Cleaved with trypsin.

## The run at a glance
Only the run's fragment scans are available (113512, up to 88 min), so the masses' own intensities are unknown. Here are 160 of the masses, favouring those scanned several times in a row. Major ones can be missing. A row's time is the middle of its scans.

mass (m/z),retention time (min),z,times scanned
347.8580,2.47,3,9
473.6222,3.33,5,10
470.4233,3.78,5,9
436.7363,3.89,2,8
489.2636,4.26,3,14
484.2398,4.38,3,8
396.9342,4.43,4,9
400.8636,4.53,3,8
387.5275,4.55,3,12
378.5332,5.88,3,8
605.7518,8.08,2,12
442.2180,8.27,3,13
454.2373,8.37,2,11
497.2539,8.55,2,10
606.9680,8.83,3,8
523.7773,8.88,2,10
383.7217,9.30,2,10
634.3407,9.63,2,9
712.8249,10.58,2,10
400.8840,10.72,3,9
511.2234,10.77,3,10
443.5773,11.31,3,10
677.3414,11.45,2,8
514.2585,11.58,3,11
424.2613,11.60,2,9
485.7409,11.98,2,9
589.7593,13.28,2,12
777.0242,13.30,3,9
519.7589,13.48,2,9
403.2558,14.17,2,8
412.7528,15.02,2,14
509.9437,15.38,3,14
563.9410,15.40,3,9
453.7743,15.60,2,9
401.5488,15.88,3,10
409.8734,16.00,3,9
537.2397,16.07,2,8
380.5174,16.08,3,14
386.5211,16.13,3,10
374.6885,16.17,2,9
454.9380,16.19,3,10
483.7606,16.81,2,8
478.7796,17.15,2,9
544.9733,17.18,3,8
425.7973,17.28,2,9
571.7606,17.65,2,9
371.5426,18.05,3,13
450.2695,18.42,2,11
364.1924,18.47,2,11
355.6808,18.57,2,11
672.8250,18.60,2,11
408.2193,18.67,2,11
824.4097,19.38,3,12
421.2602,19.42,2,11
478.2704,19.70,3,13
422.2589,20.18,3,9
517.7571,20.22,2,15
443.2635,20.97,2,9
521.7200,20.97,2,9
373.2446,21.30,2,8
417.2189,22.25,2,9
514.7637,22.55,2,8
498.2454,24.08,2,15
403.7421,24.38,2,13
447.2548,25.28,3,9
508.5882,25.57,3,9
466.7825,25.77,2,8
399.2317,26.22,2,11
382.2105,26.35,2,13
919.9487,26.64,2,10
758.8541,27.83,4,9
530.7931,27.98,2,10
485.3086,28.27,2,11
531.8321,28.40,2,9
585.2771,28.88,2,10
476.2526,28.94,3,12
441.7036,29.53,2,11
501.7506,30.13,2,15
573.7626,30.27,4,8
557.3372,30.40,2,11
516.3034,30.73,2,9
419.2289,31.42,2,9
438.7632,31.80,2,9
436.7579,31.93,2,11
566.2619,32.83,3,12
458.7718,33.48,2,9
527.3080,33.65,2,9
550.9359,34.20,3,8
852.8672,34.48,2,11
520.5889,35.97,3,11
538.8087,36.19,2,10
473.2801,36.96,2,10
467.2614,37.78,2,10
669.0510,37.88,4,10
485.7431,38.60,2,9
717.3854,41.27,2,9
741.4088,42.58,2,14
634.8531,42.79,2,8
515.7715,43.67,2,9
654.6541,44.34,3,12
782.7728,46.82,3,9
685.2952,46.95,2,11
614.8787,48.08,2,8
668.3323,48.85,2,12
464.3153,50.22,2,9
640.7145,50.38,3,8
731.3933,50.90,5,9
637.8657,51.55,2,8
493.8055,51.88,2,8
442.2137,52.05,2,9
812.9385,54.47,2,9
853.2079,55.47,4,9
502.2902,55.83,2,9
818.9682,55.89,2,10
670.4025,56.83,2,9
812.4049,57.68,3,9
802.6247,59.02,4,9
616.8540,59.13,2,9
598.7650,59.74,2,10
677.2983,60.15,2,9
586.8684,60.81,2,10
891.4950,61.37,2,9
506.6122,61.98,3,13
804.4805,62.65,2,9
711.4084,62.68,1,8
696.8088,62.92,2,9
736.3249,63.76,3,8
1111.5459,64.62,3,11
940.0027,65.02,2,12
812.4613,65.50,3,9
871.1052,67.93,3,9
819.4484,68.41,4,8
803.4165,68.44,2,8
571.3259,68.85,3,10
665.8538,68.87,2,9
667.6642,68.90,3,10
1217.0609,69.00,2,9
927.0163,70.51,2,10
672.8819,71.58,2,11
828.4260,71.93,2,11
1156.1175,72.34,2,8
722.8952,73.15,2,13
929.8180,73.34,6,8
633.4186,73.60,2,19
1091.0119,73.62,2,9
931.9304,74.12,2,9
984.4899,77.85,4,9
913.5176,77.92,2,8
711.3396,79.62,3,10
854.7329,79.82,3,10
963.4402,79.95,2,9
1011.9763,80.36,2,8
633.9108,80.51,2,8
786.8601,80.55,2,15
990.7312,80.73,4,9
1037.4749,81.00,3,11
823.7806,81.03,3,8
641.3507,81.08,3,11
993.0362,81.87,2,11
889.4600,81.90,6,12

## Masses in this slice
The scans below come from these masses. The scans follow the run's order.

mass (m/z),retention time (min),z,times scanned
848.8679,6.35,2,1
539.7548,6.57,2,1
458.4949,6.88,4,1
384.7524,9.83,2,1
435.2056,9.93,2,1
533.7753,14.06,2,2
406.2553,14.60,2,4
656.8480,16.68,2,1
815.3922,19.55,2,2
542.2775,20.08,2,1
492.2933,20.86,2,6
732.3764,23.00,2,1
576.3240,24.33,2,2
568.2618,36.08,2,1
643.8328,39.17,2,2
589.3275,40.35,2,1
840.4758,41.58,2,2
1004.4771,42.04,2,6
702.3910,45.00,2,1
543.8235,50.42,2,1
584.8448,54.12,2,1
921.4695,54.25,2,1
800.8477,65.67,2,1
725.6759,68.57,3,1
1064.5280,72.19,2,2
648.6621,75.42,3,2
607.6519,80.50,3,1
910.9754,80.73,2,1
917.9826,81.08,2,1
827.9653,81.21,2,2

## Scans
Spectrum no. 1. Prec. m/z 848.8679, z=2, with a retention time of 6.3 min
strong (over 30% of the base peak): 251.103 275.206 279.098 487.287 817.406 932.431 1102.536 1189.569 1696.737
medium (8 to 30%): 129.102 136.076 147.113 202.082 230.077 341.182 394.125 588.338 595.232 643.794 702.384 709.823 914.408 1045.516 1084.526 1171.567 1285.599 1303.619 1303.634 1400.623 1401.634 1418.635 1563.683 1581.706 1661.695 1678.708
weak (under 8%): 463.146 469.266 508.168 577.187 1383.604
Peptide: DYDNSGLDDNTPDKK, 0.99
Peaks accounted for:
y1+ +K: 147.113
y2+ +K: 275.206
y4+ +PD: 487.287
y5+ +T: 588.338
y6+ +N: 702.384
y7+ +D: 817.406
y8+ +D: 932.431
y9+ +L: 1045.516
y10+ +G: 1102.536
y11+ +S: 1189.569
y12+ +N: 1303.619
y13+ +D: 1418.635
y13++: 709.823
y14+ +Y: 1581.706
b2+ +DY: 279.098
b3+ +D: 394.125
b4+ +N: 508.168
y1-H2O+: 129.102
y10-H2O+: 1084.526
y11-H2O+: 1171.567
y12-H2O+: 1285.599
y12-NH3++: 643.794
y13-H2O+: 1400.623
y14-H2O+: 1563.683
b5-H2O+: 577.187
a2+: 251.103
precursor+: 1696.737
internal NS: 202.082
internal DN: 230.077
internal PDK: 341.182
imm(Y): 136.076
y13-H2O+ 13C: 1401.634

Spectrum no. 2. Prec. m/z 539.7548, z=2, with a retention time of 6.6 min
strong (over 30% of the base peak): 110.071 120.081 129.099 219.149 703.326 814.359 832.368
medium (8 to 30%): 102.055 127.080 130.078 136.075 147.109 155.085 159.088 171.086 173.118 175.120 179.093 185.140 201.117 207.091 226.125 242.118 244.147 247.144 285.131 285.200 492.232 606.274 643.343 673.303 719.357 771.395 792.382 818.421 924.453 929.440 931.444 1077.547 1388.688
Peptide: FVEPNTEDK, 0.99
Peaks accounted for:
y4+: 492.232
y5+ +N: 606.274
y6+ +P: 703.326
y7+ +E: 832.368
y8+ +V: 931.444
b2+ +FV: 247.144
y7-H2O+: 814.359
a2+: 219.149
imm(E): 102.055
imm(F): 120.081

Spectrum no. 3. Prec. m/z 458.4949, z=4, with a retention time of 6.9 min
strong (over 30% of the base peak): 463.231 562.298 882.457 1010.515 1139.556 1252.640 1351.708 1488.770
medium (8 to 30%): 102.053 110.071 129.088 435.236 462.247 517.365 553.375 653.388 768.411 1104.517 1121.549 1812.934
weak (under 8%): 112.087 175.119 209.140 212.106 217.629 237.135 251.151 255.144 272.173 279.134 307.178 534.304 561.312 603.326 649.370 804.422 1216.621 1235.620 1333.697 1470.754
Peptide: QTIHVLEQNDRPQPR, 0.99
Peaks accounted for:
y1+ +R: 175.119
y2+ +P: 272.173
y5+ +RPQ: 653.388
y6+ +D: 768.411
y7+ +N: 882.457
y8+ +Q: 1010.515
y9+ +E: 1139.556
y10+ +L: 1252.640
y11+ +V: 1351.708
y12+ +H: 1488.770
y2-NH3+: 255.144
y9-H2O+: 1121.549
y10-NH3+: 1235.620
y11-H2O+: 1333.697
y12-H2O+: 1470.754
b2-H2O+: 212.106
b4-H2O+: 462.247
b4-NH3+: 463.231
b5-H2O+: 561.312
b5-NH3+: 562.298
b7-NH3+: 804.422
internal HV-CO: 209.140
internal HV: 237.135
internal IH: 251.151
imm(H): 110.071
imm(R-NH3): 112.087

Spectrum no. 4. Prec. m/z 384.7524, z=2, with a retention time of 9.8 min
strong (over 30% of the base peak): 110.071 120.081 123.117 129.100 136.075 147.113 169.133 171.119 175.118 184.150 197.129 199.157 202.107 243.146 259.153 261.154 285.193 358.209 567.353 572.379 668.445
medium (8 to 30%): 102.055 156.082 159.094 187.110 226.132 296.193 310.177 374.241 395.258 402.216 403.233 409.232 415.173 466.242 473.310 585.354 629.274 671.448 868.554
Peptide: PVVVINK, 0.99
Peaks accounted for:
y1+ +K: 147.113
y2+ +N: 261.154
y3+ +I: 374.241
y4+ +V: 473.310
y5+ +V: 572.379
y6+ +V: 671.448
b2+ +PV: 197.129
b3+ +V: 296.193
b4+ +V: 395.258
y2-H2O+: 243.146
a2+: 169.133

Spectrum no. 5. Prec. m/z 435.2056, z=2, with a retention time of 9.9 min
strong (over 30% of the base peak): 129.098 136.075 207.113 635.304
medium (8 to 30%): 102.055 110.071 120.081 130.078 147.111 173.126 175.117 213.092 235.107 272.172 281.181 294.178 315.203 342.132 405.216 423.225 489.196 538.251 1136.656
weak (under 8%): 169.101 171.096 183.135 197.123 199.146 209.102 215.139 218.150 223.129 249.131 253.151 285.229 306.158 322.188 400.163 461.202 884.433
Peptide: AYPDEFK, 0.98
Peaks accounted for:
y1+ +K: 147.111
y2+ +F: 294.178
y3+ +E: 423.225
y4+ +D: 538.251
y5+ +P: 635.304
b2+ +AY: 235.107
y3-H2O+: 405.216
a2+: 207.113
internal PDE: 342.132
internal PDEF: 489.196
imm(E): 102.055
imm(F): 120.081
imm(Y): 136.075

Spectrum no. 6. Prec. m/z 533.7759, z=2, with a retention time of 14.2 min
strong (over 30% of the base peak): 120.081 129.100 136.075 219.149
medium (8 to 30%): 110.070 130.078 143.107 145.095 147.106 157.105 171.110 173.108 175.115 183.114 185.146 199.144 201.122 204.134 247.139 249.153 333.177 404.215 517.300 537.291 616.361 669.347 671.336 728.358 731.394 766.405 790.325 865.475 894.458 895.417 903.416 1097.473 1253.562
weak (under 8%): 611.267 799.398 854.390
Peptide: ATYDVIAEGK, 0.99
Peaks accounted for:
y2+ +GK: 204.134
y3+ +E: 333.177
y4+ +A: 404.215
y5+ +I: 517.300
y6+ +V: 616.361
y7+ +D: 731.394
y8+ +Y: 894.458
a2+: 145.095
imm(Y): 136.075

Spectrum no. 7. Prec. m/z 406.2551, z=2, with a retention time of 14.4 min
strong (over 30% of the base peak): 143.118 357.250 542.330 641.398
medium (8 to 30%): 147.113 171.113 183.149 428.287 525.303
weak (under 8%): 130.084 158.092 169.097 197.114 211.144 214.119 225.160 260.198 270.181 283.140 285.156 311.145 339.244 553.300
Peptide: GLVNAPIK, 0.99
Peaks accounted for:
y1+ +K: 147.113
y2+ +I: 260.198
y3+ +P: 357.250
y4+ +A: 428.287
y5+ +N: 542.330
y6+ +V: 641.398
b2+ +GL: 171.113
b3+ +V: 270.181
y1-NH3+: 130.084
y5-NH3+: 525.303
a2+: 143.118
internal AP: 169.097
internal PI-CO: 183.149
internal PI: 211.144
internal VN: 214.119
internal NAP: 283.140
internal VNA: 285.156

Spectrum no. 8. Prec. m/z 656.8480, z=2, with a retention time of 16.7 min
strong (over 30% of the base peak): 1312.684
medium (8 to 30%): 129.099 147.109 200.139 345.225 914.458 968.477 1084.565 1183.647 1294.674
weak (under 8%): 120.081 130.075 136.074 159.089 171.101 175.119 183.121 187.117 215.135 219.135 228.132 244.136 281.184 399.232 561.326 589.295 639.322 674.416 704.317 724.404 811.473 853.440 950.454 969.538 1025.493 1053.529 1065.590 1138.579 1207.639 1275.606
Peptide: EIRPLDEDGLR, 0.99
Peaks accounted for:
y1+ +R: 175.119
y3+ +GL: 345.225
y5+ +ED: 589.295
y6+ +D: 704.317
y8+ +PL: 914.458
y10+ +IR: 1183.647
b3+ +EIR: 399.232
b6+ +PLD: 724.404
b7+ +E: 853.440
b8+ +D: 968.477
b9+ +G: 1025.493
b10+ +L: 1138.579
y9-NH3+: 1053.529
b8-H2O+: 950.454
precursor+: 1312.684

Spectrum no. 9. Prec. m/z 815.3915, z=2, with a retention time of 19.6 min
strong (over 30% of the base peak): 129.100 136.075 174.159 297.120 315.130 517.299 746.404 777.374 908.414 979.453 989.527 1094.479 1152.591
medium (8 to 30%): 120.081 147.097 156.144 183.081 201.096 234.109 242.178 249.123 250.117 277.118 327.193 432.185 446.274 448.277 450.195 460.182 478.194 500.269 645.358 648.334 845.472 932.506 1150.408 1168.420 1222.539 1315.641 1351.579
Peptide: EANYYGSVTQS[Dehydrated]STLK, 0.85
Peaks accounted for:
y4+: 448.277
y5+ +S[Dehydrated]: 517.299
y6+ +Q: 645.358
y7+ +T: 746.404
y8+ +V: 845.472
y9+ +S: 932.506
y10+ +G: 989.527
y11+ +Y: 1152.591
b3+ +EAN: 315.130
b4+ +Y: 478.194
y5-NH3+: 500.269
b3-H2O+: 297.120
b4-H2O+: 460.182
imm(Y): 136.075

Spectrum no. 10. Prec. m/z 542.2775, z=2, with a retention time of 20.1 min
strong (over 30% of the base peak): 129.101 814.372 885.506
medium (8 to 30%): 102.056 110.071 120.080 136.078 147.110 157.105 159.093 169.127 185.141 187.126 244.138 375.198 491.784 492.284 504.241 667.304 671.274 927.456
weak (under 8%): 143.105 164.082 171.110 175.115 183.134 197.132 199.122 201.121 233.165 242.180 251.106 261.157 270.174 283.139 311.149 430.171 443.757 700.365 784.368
Peptide: GVIFYENGGK, 0.99
Peaks accounted for:
y3+ +GGK: 261.157
y4+ +N: 375.198
y5+ +E: 504.241
y6+ +Y: 667.304
y7+ +F: 814.372
y8+ +I: 927.456
a2+: 129.101
imm(E): 102.056
imm(F): 120.080
imm(Y): 136.078

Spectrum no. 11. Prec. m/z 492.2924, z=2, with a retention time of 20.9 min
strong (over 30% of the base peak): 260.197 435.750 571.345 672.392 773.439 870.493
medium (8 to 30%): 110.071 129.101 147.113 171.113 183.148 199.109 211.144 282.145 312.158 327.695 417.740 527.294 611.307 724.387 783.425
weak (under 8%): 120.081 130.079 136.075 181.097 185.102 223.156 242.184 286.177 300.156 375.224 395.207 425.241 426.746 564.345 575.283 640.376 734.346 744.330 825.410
Peptide: IPTTPVDLK, 0.99
Peaks accounted for:
y1+ +K: 147.113
y2+ +L: 260.197
y3+ +D: 375.224
y5+ +PV: 571.345
y5++: 286.177
y6+ +T: 672.392
y7+ +T: 773.439
y8+ +P: 870.493
y8++: 435.750
b2+ +IP: 211.144
b7+: 724.387
y1-H2O+: 129.101
y2-H2O+: 242.184
y6-H2O++: 327.695
y8-H2O++: 426.746
a2+: 183.148
internal PT-CO: 171.113
internal PT-H2O: 181.097
internal PT: 199.109
internal PTT-H2O: 282.145
internal PTT: 300.156
internal PVD: 312.158
internal PVDL: 425.241
internal PTTPVD: 611.307

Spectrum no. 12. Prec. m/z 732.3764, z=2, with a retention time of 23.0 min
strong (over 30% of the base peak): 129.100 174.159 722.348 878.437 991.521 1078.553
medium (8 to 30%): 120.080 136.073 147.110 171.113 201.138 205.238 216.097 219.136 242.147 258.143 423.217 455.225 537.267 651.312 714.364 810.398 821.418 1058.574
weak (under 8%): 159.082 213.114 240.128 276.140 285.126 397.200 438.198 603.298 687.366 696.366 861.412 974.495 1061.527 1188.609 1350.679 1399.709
Peptide: LGSQSLGVANNFEK, 0.99
Peaks accounted for:
y1+ +K: 147.110
y3+ +FE: 423.217
y4+ +N: 537.267
y5+ +N: 651.312
y6+ +A: 722.348
y7+ +V: 821.418
y8+ +G: 878.437
y9+ +L: 991.521
y10+ +S: 1078.553
y13+ +GSQ: 1350.679
b2+ +LG: 171.113
b3+ +S: 258.143
b12+: 1188.609
y8-NH3+: 861.412
y9-NH3+: 974.495
y10-NH3+: 1061.527
b5-H2O+: 455.225
internal SQ: 216.097
imm(F): 120.080

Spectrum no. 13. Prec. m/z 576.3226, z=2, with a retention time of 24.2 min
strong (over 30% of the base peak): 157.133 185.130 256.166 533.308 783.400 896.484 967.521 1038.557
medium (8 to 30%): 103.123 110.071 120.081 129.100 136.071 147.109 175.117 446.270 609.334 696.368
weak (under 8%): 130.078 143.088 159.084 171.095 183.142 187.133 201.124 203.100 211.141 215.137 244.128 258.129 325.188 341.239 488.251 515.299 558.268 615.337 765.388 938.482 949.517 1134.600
Peptide: IAALSSYGTIR, 0.99
Peaks accounted for:
y1+ +R: 175.117
y4+ +GTI: 446.270
y5+ +Y: 609.334
y6+ +S: 696.368
y7+ +S: 783.400
y8+ +L: 896.484
y9+ +A: 967.521
y10+ +A: 1038.557
b2+ +IA: 185.130
b3+ +A: 256.166
y7-H2O+: 765.388
y9-H2O+: 949.517
a2+: 157.133
internal LS: 201.124
internal TI: 215.137

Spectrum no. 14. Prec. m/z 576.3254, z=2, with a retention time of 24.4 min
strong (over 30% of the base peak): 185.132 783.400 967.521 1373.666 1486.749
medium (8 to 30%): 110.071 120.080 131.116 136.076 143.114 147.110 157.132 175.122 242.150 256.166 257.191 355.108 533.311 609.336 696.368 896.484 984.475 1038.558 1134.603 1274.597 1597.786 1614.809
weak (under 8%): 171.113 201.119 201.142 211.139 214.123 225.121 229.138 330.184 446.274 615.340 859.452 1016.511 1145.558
Same precursor as scan 13 and at about the same time. Recurring here: that scan's b3+, y4+, y5+, y6+, y7+, y8+, y9+ and y10+.
Peptide: IAALSSYGTIR, 0.99
Peaks accounted for:
y4+: 446.274
y5+ +Y: 609.336
y6+ +S: 696.368
y7+ +S: 783.400
y8+ +L: 896.484
y9+ +A: 967.521
y10+ +A: 1038.558
b3+ +IAA: 256.166
a2+: 157.132
imm(Y): 136.076

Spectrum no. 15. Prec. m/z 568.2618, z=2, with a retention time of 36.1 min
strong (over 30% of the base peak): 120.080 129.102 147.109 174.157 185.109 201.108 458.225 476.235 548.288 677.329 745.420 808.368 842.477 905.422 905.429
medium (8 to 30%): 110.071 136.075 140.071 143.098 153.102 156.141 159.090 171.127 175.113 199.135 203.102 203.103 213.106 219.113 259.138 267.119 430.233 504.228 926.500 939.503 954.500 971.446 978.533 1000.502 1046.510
Peptide: ETPMEEIMR, 0.99
Peaks accounted for:
y4+: 548.288
y5+ +E: 677.329
y6+ +M: 808.368
y7+ +P: 905.422
a2+: 203.102

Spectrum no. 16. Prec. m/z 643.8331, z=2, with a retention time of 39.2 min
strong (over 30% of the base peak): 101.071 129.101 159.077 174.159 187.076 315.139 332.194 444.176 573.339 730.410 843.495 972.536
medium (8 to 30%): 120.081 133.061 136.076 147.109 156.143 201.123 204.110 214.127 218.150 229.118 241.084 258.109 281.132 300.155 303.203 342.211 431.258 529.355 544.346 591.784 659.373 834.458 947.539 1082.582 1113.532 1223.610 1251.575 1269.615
Peptide: DAQEIADLVNAK, 0.99
Peaks accounted for:
y2+ +AK: 218.150
y3+ +N: 332.194
y4+ +V: 431.258
y5+ +L: 544.346
y6+ +D: 659.373
y7+ +A: 730.410
y8+ +I: 843.495
y9+ +E: 972.536
b4+: 444.176
y1-H2O+: 129.101
y2-NH3+: 201.123
y10-H2O+: 1082.582
a2+: 159.077
internal IAD: 300.155
imm(Q): 101.071

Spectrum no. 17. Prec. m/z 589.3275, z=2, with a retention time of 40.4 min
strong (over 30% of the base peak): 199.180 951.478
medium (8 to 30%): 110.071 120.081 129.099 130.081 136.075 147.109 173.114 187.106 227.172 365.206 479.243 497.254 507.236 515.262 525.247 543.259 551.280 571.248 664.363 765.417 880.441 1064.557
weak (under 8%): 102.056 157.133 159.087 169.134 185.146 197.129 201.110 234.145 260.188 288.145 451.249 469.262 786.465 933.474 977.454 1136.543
Peptide: IIADTLGEFAK, 0.99
Peaks accounted for:
y5+: 551.280
y6+ +L: 664.363
y7+ +T: 765.417
y8+ +D: 880.441
y9+ +A: 951.478
y10+ +I: 1064.557
b2+ +II: 227.172
y9-H2O+: 933.474
a2+: 199.180
imm(E): 102.056
imm(F): 120.081

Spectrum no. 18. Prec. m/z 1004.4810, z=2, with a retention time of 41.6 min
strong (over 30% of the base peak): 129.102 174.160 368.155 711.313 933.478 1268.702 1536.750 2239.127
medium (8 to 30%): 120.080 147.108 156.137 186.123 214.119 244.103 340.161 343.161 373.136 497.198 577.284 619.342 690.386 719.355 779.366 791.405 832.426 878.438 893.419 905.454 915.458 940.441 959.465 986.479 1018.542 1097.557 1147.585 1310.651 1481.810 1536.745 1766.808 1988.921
Peptide: VNEEPEYEINTIEEATK, 0.90
Peaks accounted for:
y5+: 577.284
y8+ +NTI: 905.454
y9+ +I: 1018.542
y10+ +E: 1147.585
y11+ +Y: 1310.651
y13+ +PE: 1536.745
b2+ +VN: 214.119
b3+ +E: 343.161
y1-H2O+: 129.102
a2+: 186.123

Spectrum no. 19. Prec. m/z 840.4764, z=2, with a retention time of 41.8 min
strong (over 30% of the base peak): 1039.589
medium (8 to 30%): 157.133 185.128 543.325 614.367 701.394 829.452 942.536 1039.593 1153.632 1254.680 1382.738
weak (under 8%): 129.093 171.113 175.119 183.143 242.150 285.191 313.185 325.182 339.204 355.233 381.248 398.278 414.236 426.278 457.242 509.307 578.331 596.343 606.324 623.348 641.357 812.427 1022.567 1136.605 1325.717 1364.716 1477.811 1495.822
Peptide: AILGATNPLQSAPGTIR, 0.99
Peaks accounted for:
y1+ +R: 175.119
y5+: 543.325
y6+ +A: 614.367
y7+ +S: 701.394
y8+ +Q: 829.452
y9+ +L: 942.536
y10+ +P: 1039.589
y11+ +N: 1153.632
y12+ +T: 1254.680
y13+ +A: 1325.717
y14+ +G: 1382.738
y15+ +L: 1495.822
b2+ +AI: 185.128
b4+ +LG: 355.233
b7+ +ATN: 641.357
y8-NH3+: 812.427
y10-NH3+: 1022.567
y11-NH3+: 1136.605
y14-H2O+: 1364.716
y15-H2O+: 1477.811
b6-H2O+: 509.307
b7-H2O+: 623.348
a2+: 157.133
internal LG: 171.113
internal LQ: 242.150
internal PLQ: 339.204

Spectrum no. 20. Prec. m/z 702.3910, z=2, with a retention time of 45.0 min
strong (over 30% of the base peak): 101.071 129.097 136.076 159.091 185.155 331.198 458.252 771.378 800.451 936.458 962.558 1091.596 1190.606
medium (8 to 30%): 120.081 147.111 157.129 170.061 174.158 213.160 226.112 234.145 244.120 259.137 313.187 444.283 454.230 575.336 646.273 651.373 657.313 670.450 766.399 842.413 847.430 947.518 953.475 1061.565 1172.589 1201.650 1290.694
Peptide: IAQEYELLLPSK, 0.99
Peaks accounted for:
y1+ +K: 147.111
y2+ +S: 234.145
y3+ +P: 331.198
y4+ +L: 444.283
y6+ +LL: 670.450
y8+ +YE: 962.558
y9+ +E: 1091.596
y11+ +AQ: 1290.694
b3+ +IAQ: 313.187
b7+: 847.430
y10-H2O+: 1201.650
imm(Q): 101.071
imm(Y): 136.076
Probably mixed in: IVENFPQLDLSK [z=2] - b2+ 213.160, y5+ 575.336, y7+ 800.451, y8+ 947.518, y9+ 1061.565, y10+ 1190.606

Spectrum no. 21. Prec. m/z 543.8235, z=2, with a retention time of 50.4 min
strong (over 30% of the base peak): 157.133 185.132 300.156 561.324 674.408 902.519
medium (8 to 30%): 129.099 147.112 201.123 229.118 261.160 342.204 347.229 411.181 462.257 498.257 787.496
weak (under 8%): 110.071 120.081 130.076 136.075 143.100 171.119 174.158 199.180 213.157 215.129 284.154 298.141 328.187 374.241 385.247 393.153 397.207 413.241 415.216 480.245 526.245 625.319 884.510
Peptide: ALDLIVDSIK, 0.99
Peaks accounted for:
y1+ +K: 147.112
y3+ +SI: 347.229
y4+ +D: 462.257
y5+ +V: 561.324
y6+ +I: 674.408
y7+ +L: 787.496
y8+ +D: 902.519
b2+ +AL: 185.132
b3+ +D: 300.156
b4+ +L: 413.241
y7-H2O++: 385.247
y8-H2O+: 884.510
a2+: 157.133
internal SI: 201.123
internal LD: 229.118
internal IVD: 328.187
internal LDL: 342.204
internal IVDS: 415.216

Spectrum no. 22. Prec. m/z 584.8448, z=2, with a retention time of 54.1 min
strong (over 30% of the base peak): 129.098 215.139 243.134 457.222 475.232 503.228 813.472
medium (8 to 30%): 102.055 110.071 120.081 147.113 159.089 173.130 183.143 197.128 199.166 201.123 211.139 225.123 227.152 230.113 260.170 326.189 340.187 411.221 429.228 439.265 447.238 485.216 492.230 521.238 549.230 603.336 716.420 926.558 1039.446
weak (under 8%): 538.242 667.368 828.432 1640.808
Peptide: EILPLEVIDK, 0.99
Peaks accounted for:
y1+ +K: 147.113
y5+: 603.336
y6+ +L: 716.420
y7+ +P: 813.472
y8+ +L: 926.558
b2+ +EI: 243.134
b2-H2O+: 225.123
a1+: 102.055
a2+: 215.139
internal PLE: 340.187
internal PLEVID: 667.368

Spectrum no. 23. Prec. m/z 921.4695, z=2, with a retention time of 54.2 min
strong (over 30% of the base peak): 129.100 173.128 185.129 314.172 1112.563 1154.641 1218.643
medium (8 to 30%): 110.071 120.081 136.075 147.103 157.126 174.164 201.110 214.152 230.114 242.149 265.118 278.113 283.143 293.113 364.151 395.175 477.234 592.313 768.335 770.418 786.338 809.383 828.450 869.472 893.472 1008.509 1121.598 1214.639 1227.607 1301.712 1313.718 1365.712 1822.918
Peptide: IAEYFPLDSTIQGM[Oxidation]LK, 0.99
Peaks accounted for:
y5+: 592.313
y8+ +STI: 893.472
y9+ +D: 1008.509
y10+ +L: 1121.598
y11+ +P: 1218.643
y12+ +F: 1365.712
b2+ +IA: 185.129
b3+ +E: 314.172
b4+ +Y: 477.234
y11-CH4SO+: 1154.641
y12-CH4SO+: 1301.712
internal AEY: 364.151
imm(F): 120.081
imm(Y): 136.075

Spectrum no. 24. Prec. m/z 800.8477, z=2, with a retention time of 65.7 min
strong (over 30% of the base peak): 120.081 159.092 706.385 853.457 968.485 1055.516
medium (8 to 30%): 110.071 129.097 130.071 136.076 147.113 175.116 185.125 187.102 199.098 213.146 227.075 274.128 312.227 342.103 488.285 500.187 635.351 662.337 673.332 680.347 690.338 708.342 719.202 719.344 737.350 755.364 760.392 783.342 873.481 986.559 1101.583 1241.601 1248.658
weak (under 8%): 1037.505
Peptide: EDDWSDFAFEAIR, 0.99
Peaks accounted for:
y1+ +R: 175.116
y4+ +EAI: 488.285
y5+ +F: 635.351
y6+ +A: 706.385
y7+ +F: 853.457
y8+ +D: 968.485
y9+ +S: 1055.516
y10+ +W: 1241.601
y9-H2O+: 1037.505
imm(F): 120.081
imm(W): 159.092

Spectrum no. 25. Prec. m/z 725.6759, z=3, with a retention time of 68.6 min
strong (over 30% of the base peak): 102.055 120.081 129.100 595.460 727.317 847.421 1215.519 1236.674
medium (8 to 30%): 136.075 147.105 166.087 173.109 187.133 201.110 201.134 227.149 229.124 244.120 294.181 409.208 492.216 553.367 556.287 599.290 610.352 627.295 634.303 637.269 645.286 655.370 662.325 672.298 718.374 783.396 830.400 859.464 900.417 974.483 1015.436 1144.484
Peptide: LIETFNEIAEDSEQFDKF, 0.99
Peaks accounted for:
y1+ +F: 166.087
y2+ +K: 294.181
y3+ +D: 409.208
y4+ +F: 556.287
y7+ +SEQ: 900.417
y8+ +D: 1015.436
y9+ +E: 1144.484
y10+ +A: 1215.519
b6+: 718.374
b7+ +E: 847.421
b7-NH3+: 830.400
imm(E): 102.055
imm(F): 120.081

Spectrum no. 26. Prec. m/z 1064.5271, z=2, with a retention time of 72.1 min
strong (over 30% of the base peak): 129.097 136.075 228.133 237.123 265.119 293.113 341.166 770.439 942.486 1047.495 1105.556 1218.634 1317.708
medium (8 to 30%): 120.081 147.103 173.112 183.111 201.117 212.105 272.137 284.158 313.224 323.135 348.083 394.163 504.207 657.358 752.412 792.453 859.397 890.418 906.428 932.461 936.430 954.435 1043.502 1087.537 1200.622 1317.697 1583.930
Peptide: VAGITTNIGDYLVEGATYEAA, 0.90
Peaks accounted for:
b3+ +VAG: 228.133
b7+: 657.358
b8+ +I: 770.439
b10+ +GD: 942.486
b11+ +Y: 1105.556
b12+ +L: 1218.634
b13+ +V: 1317.708
b11-H2O+: 1087.537
b12-H2O+: 1200.622
internal TYE: 394.163
imm(Y): 136.075

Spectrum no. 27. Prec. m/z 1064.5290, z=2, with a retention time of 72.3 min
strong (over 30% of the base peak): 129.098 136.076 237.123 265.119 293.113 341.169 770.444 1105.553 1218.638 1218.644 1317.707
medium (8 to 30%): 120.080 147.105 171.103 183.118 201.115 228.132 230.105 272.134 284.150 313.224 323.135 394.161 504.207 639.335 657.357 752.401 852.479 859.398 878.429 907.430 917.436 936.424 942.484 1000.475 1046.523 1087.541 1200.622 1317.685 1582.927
The same precursor as scan 26 and at about the same time. Recurring here: scan 26's b3+, b7+, b8+, b10+, b11+, b12+ and b13+.
Peptide: VAGITTNIGDYLVEGATYEAA, 0.90
Peaks accounted for:
b3+ +VAG: 228.132
b7+: 657.357
b8+ +I: 770.444
b10+ +GD: 942.484
b11+ +Y: 1105.553
b12+ +L: 1218.638
b13+ +V: 1317.707
b11-H2O+: 1087.541
b12-H2O+: 1200.622
internal TYE: 394.161
imm(Y): 136.076

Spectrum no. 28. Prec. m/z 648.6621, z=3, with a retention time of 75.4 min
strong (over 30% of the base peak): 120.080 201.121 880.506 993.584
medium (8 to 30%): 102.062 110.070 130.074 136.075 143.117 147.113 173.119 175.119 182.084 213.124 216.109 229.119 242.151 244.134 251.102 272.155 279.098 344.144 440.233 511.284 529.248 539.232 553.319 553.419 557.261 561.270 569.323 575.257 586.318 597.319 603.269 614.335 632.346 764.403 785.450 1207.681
Peptide: DIDYETDVLDVILHQR, 0.99
Peaks accounted for:
y1+ +R: 175.119
y3+ +HQ: 440.233
y4+ +L: 553.319
y7+ +DVI: 880.506
y8+ +L: 993.584
y10+ +DV: 1207.681
b2+ +DI: 229.119
b3+ +D: 344.144
a2+: 201.121
imm(H): 110.070
imm(Y): 136.075

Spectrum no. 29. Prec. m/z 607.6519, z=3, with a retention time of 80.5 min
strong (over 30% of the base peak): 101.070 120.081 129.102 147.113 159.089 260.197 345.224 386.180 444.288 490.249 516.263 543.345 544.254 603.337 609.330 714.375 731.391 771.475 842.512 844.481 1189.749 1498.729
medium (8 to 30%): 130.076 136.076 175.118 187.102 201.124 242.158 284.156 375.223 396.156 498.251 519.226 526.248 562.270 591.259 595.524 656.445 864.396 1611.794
Peptide: WAQYLDSLLQLDDLK, 0.99
Peaks accounted for:
y1+ +K: 147.113
y2+ +L: 260.197
y3+ +D: 375.223
y4+ +D: 490.249
y5+ +L: 603.337
y6+ +Q: 731.391
y7+ +L: 844.481
b3+ +WAQ: 386.180
b7+: 864.396
y1-H2O+: 129.102
y6-NH3+: 714.375
imm(Q): 101.070
imm(Y): 136.076
imm(W): 159.089

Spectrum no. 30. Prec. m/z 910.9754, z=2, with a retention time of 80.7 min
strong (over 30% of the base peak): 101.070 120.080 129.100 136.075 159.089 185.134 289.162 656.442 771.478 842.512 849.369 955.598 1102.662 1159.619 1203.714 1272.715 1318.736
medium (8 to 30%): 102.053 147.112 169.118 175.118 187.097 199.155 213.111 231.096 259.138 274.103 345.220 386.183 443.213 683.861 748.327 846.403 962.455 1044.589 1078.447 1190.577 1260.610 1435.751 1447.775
Peptide: WAQYLDSLLQLDDLK, 0.90
Peaks accounted for:
y1+ +K: 147.112
y9+: 1044.589
y10+ +D: 1159.619
y11+ +L: 1272.715
y12+ +Y: 1435.751
b3+ +WAQ: 386.183
imm(Q): 101.070
imm(Y): 136.075
imm(W): 159.089

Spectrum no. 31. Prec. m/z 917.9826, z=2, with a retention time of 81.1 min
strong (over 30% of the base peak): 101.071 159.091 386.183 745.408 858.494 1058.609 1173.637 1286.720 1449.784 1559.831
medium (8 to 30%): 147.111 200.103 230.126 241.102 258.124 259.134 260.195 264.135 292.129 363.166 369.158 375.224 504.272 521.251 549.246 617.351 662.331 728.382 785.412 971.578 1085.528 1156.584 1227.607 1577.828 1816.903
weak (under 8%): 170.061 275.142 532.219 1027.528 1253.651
Peptide: unknown

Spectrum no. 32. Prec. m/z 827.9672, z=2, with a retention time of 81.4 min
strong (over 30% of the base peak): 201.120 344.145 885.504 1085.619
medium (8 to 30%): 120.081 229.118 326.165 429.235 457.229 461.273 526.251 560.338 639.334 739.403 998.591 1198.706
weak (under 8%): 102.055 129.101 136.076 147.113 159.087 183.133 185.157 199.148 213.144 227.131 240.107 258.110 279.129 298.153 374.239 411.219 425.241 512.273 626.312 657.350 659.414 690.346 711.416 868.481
Peptide: DLDIISIPEVVSNIK, 0.99
Peaks accounted for:
y1+ +K: 147.113
y3+ +NI: 374.239
y4+ +S: 461.273
y5+ +V: 560.338
y6+ +V: 659.414
y8+ +PE: 885.504
y9+ +I: 998.591
y10+ +S: 1085.619
y11+ +I: 1198.706
b2+ +DL: 229.118
b3+ +D: 344.145
b4+ +I: 457.229
b6+ +IS: 657.350
y1-H2O+: 129.101
y8-NH3+: 868.481
b6-H2O+: 639.334
a2+: 201.120
a4+: 429.235
internal PEVV: 425.241
internal PEVVS: 512.273
internal PEVVSN: 626.312
imm(E): 102.055

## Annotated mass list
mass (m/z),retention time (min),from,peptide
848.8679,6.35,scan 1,DYDNSGLDDNTPDKK
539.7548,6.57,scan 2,FVEPNTEDK
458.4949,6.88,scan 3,QTIHVLEQNDRPQPR
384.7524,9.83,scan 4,PVVVINK
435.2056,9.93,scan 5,AYPDEFK
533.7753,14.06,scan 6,ATYDVIAEGK
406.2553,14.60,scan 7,GLVNAPIK
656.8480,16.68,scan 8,EIRPLDEDGLR
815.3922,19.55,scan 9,EANYYGSVTQS[Dehydrated]STLK
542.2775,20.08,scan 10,GVIFYENGGK
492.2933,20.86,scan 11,IPTTPVDLK
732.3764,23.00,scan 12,LGSQSLGVANNFEK
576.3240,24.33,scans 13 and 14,IAALSSYGTIR
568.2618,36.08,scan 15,ETPMEEIMR
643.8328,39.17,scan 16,DAQEIADLVNAK
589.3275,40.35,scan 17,IIADTLGEFAK
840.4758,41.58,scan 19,AILGATNPLQSAPGTIR
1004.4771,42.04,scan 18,VNEEPEYEINTIEEATK
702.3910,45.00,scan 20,IAQEYELLLPSK
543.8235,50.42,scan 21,ALDLIVDSIK
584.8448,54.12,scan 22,EILPLEVIDK
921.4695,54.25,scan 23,IAEYFPLDSTIQGM[Oxidation]LK
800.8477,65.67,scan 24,EDDWSDFAFEAIR
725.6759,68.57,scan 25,LIETFNEIAEDSEQFDKF
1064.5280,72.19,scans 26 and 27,VAGITTNIGDYLVEGATYEAA
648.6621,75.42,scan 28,DIDYETDVLDVILHQR
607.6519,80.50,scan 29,WAQYLDSLLQLDDLK
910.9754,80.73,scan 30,WAQYLDSLLQLDDLK
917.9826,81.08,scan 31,not assigned
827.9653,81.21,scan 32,DLDIISIPEVVSNIK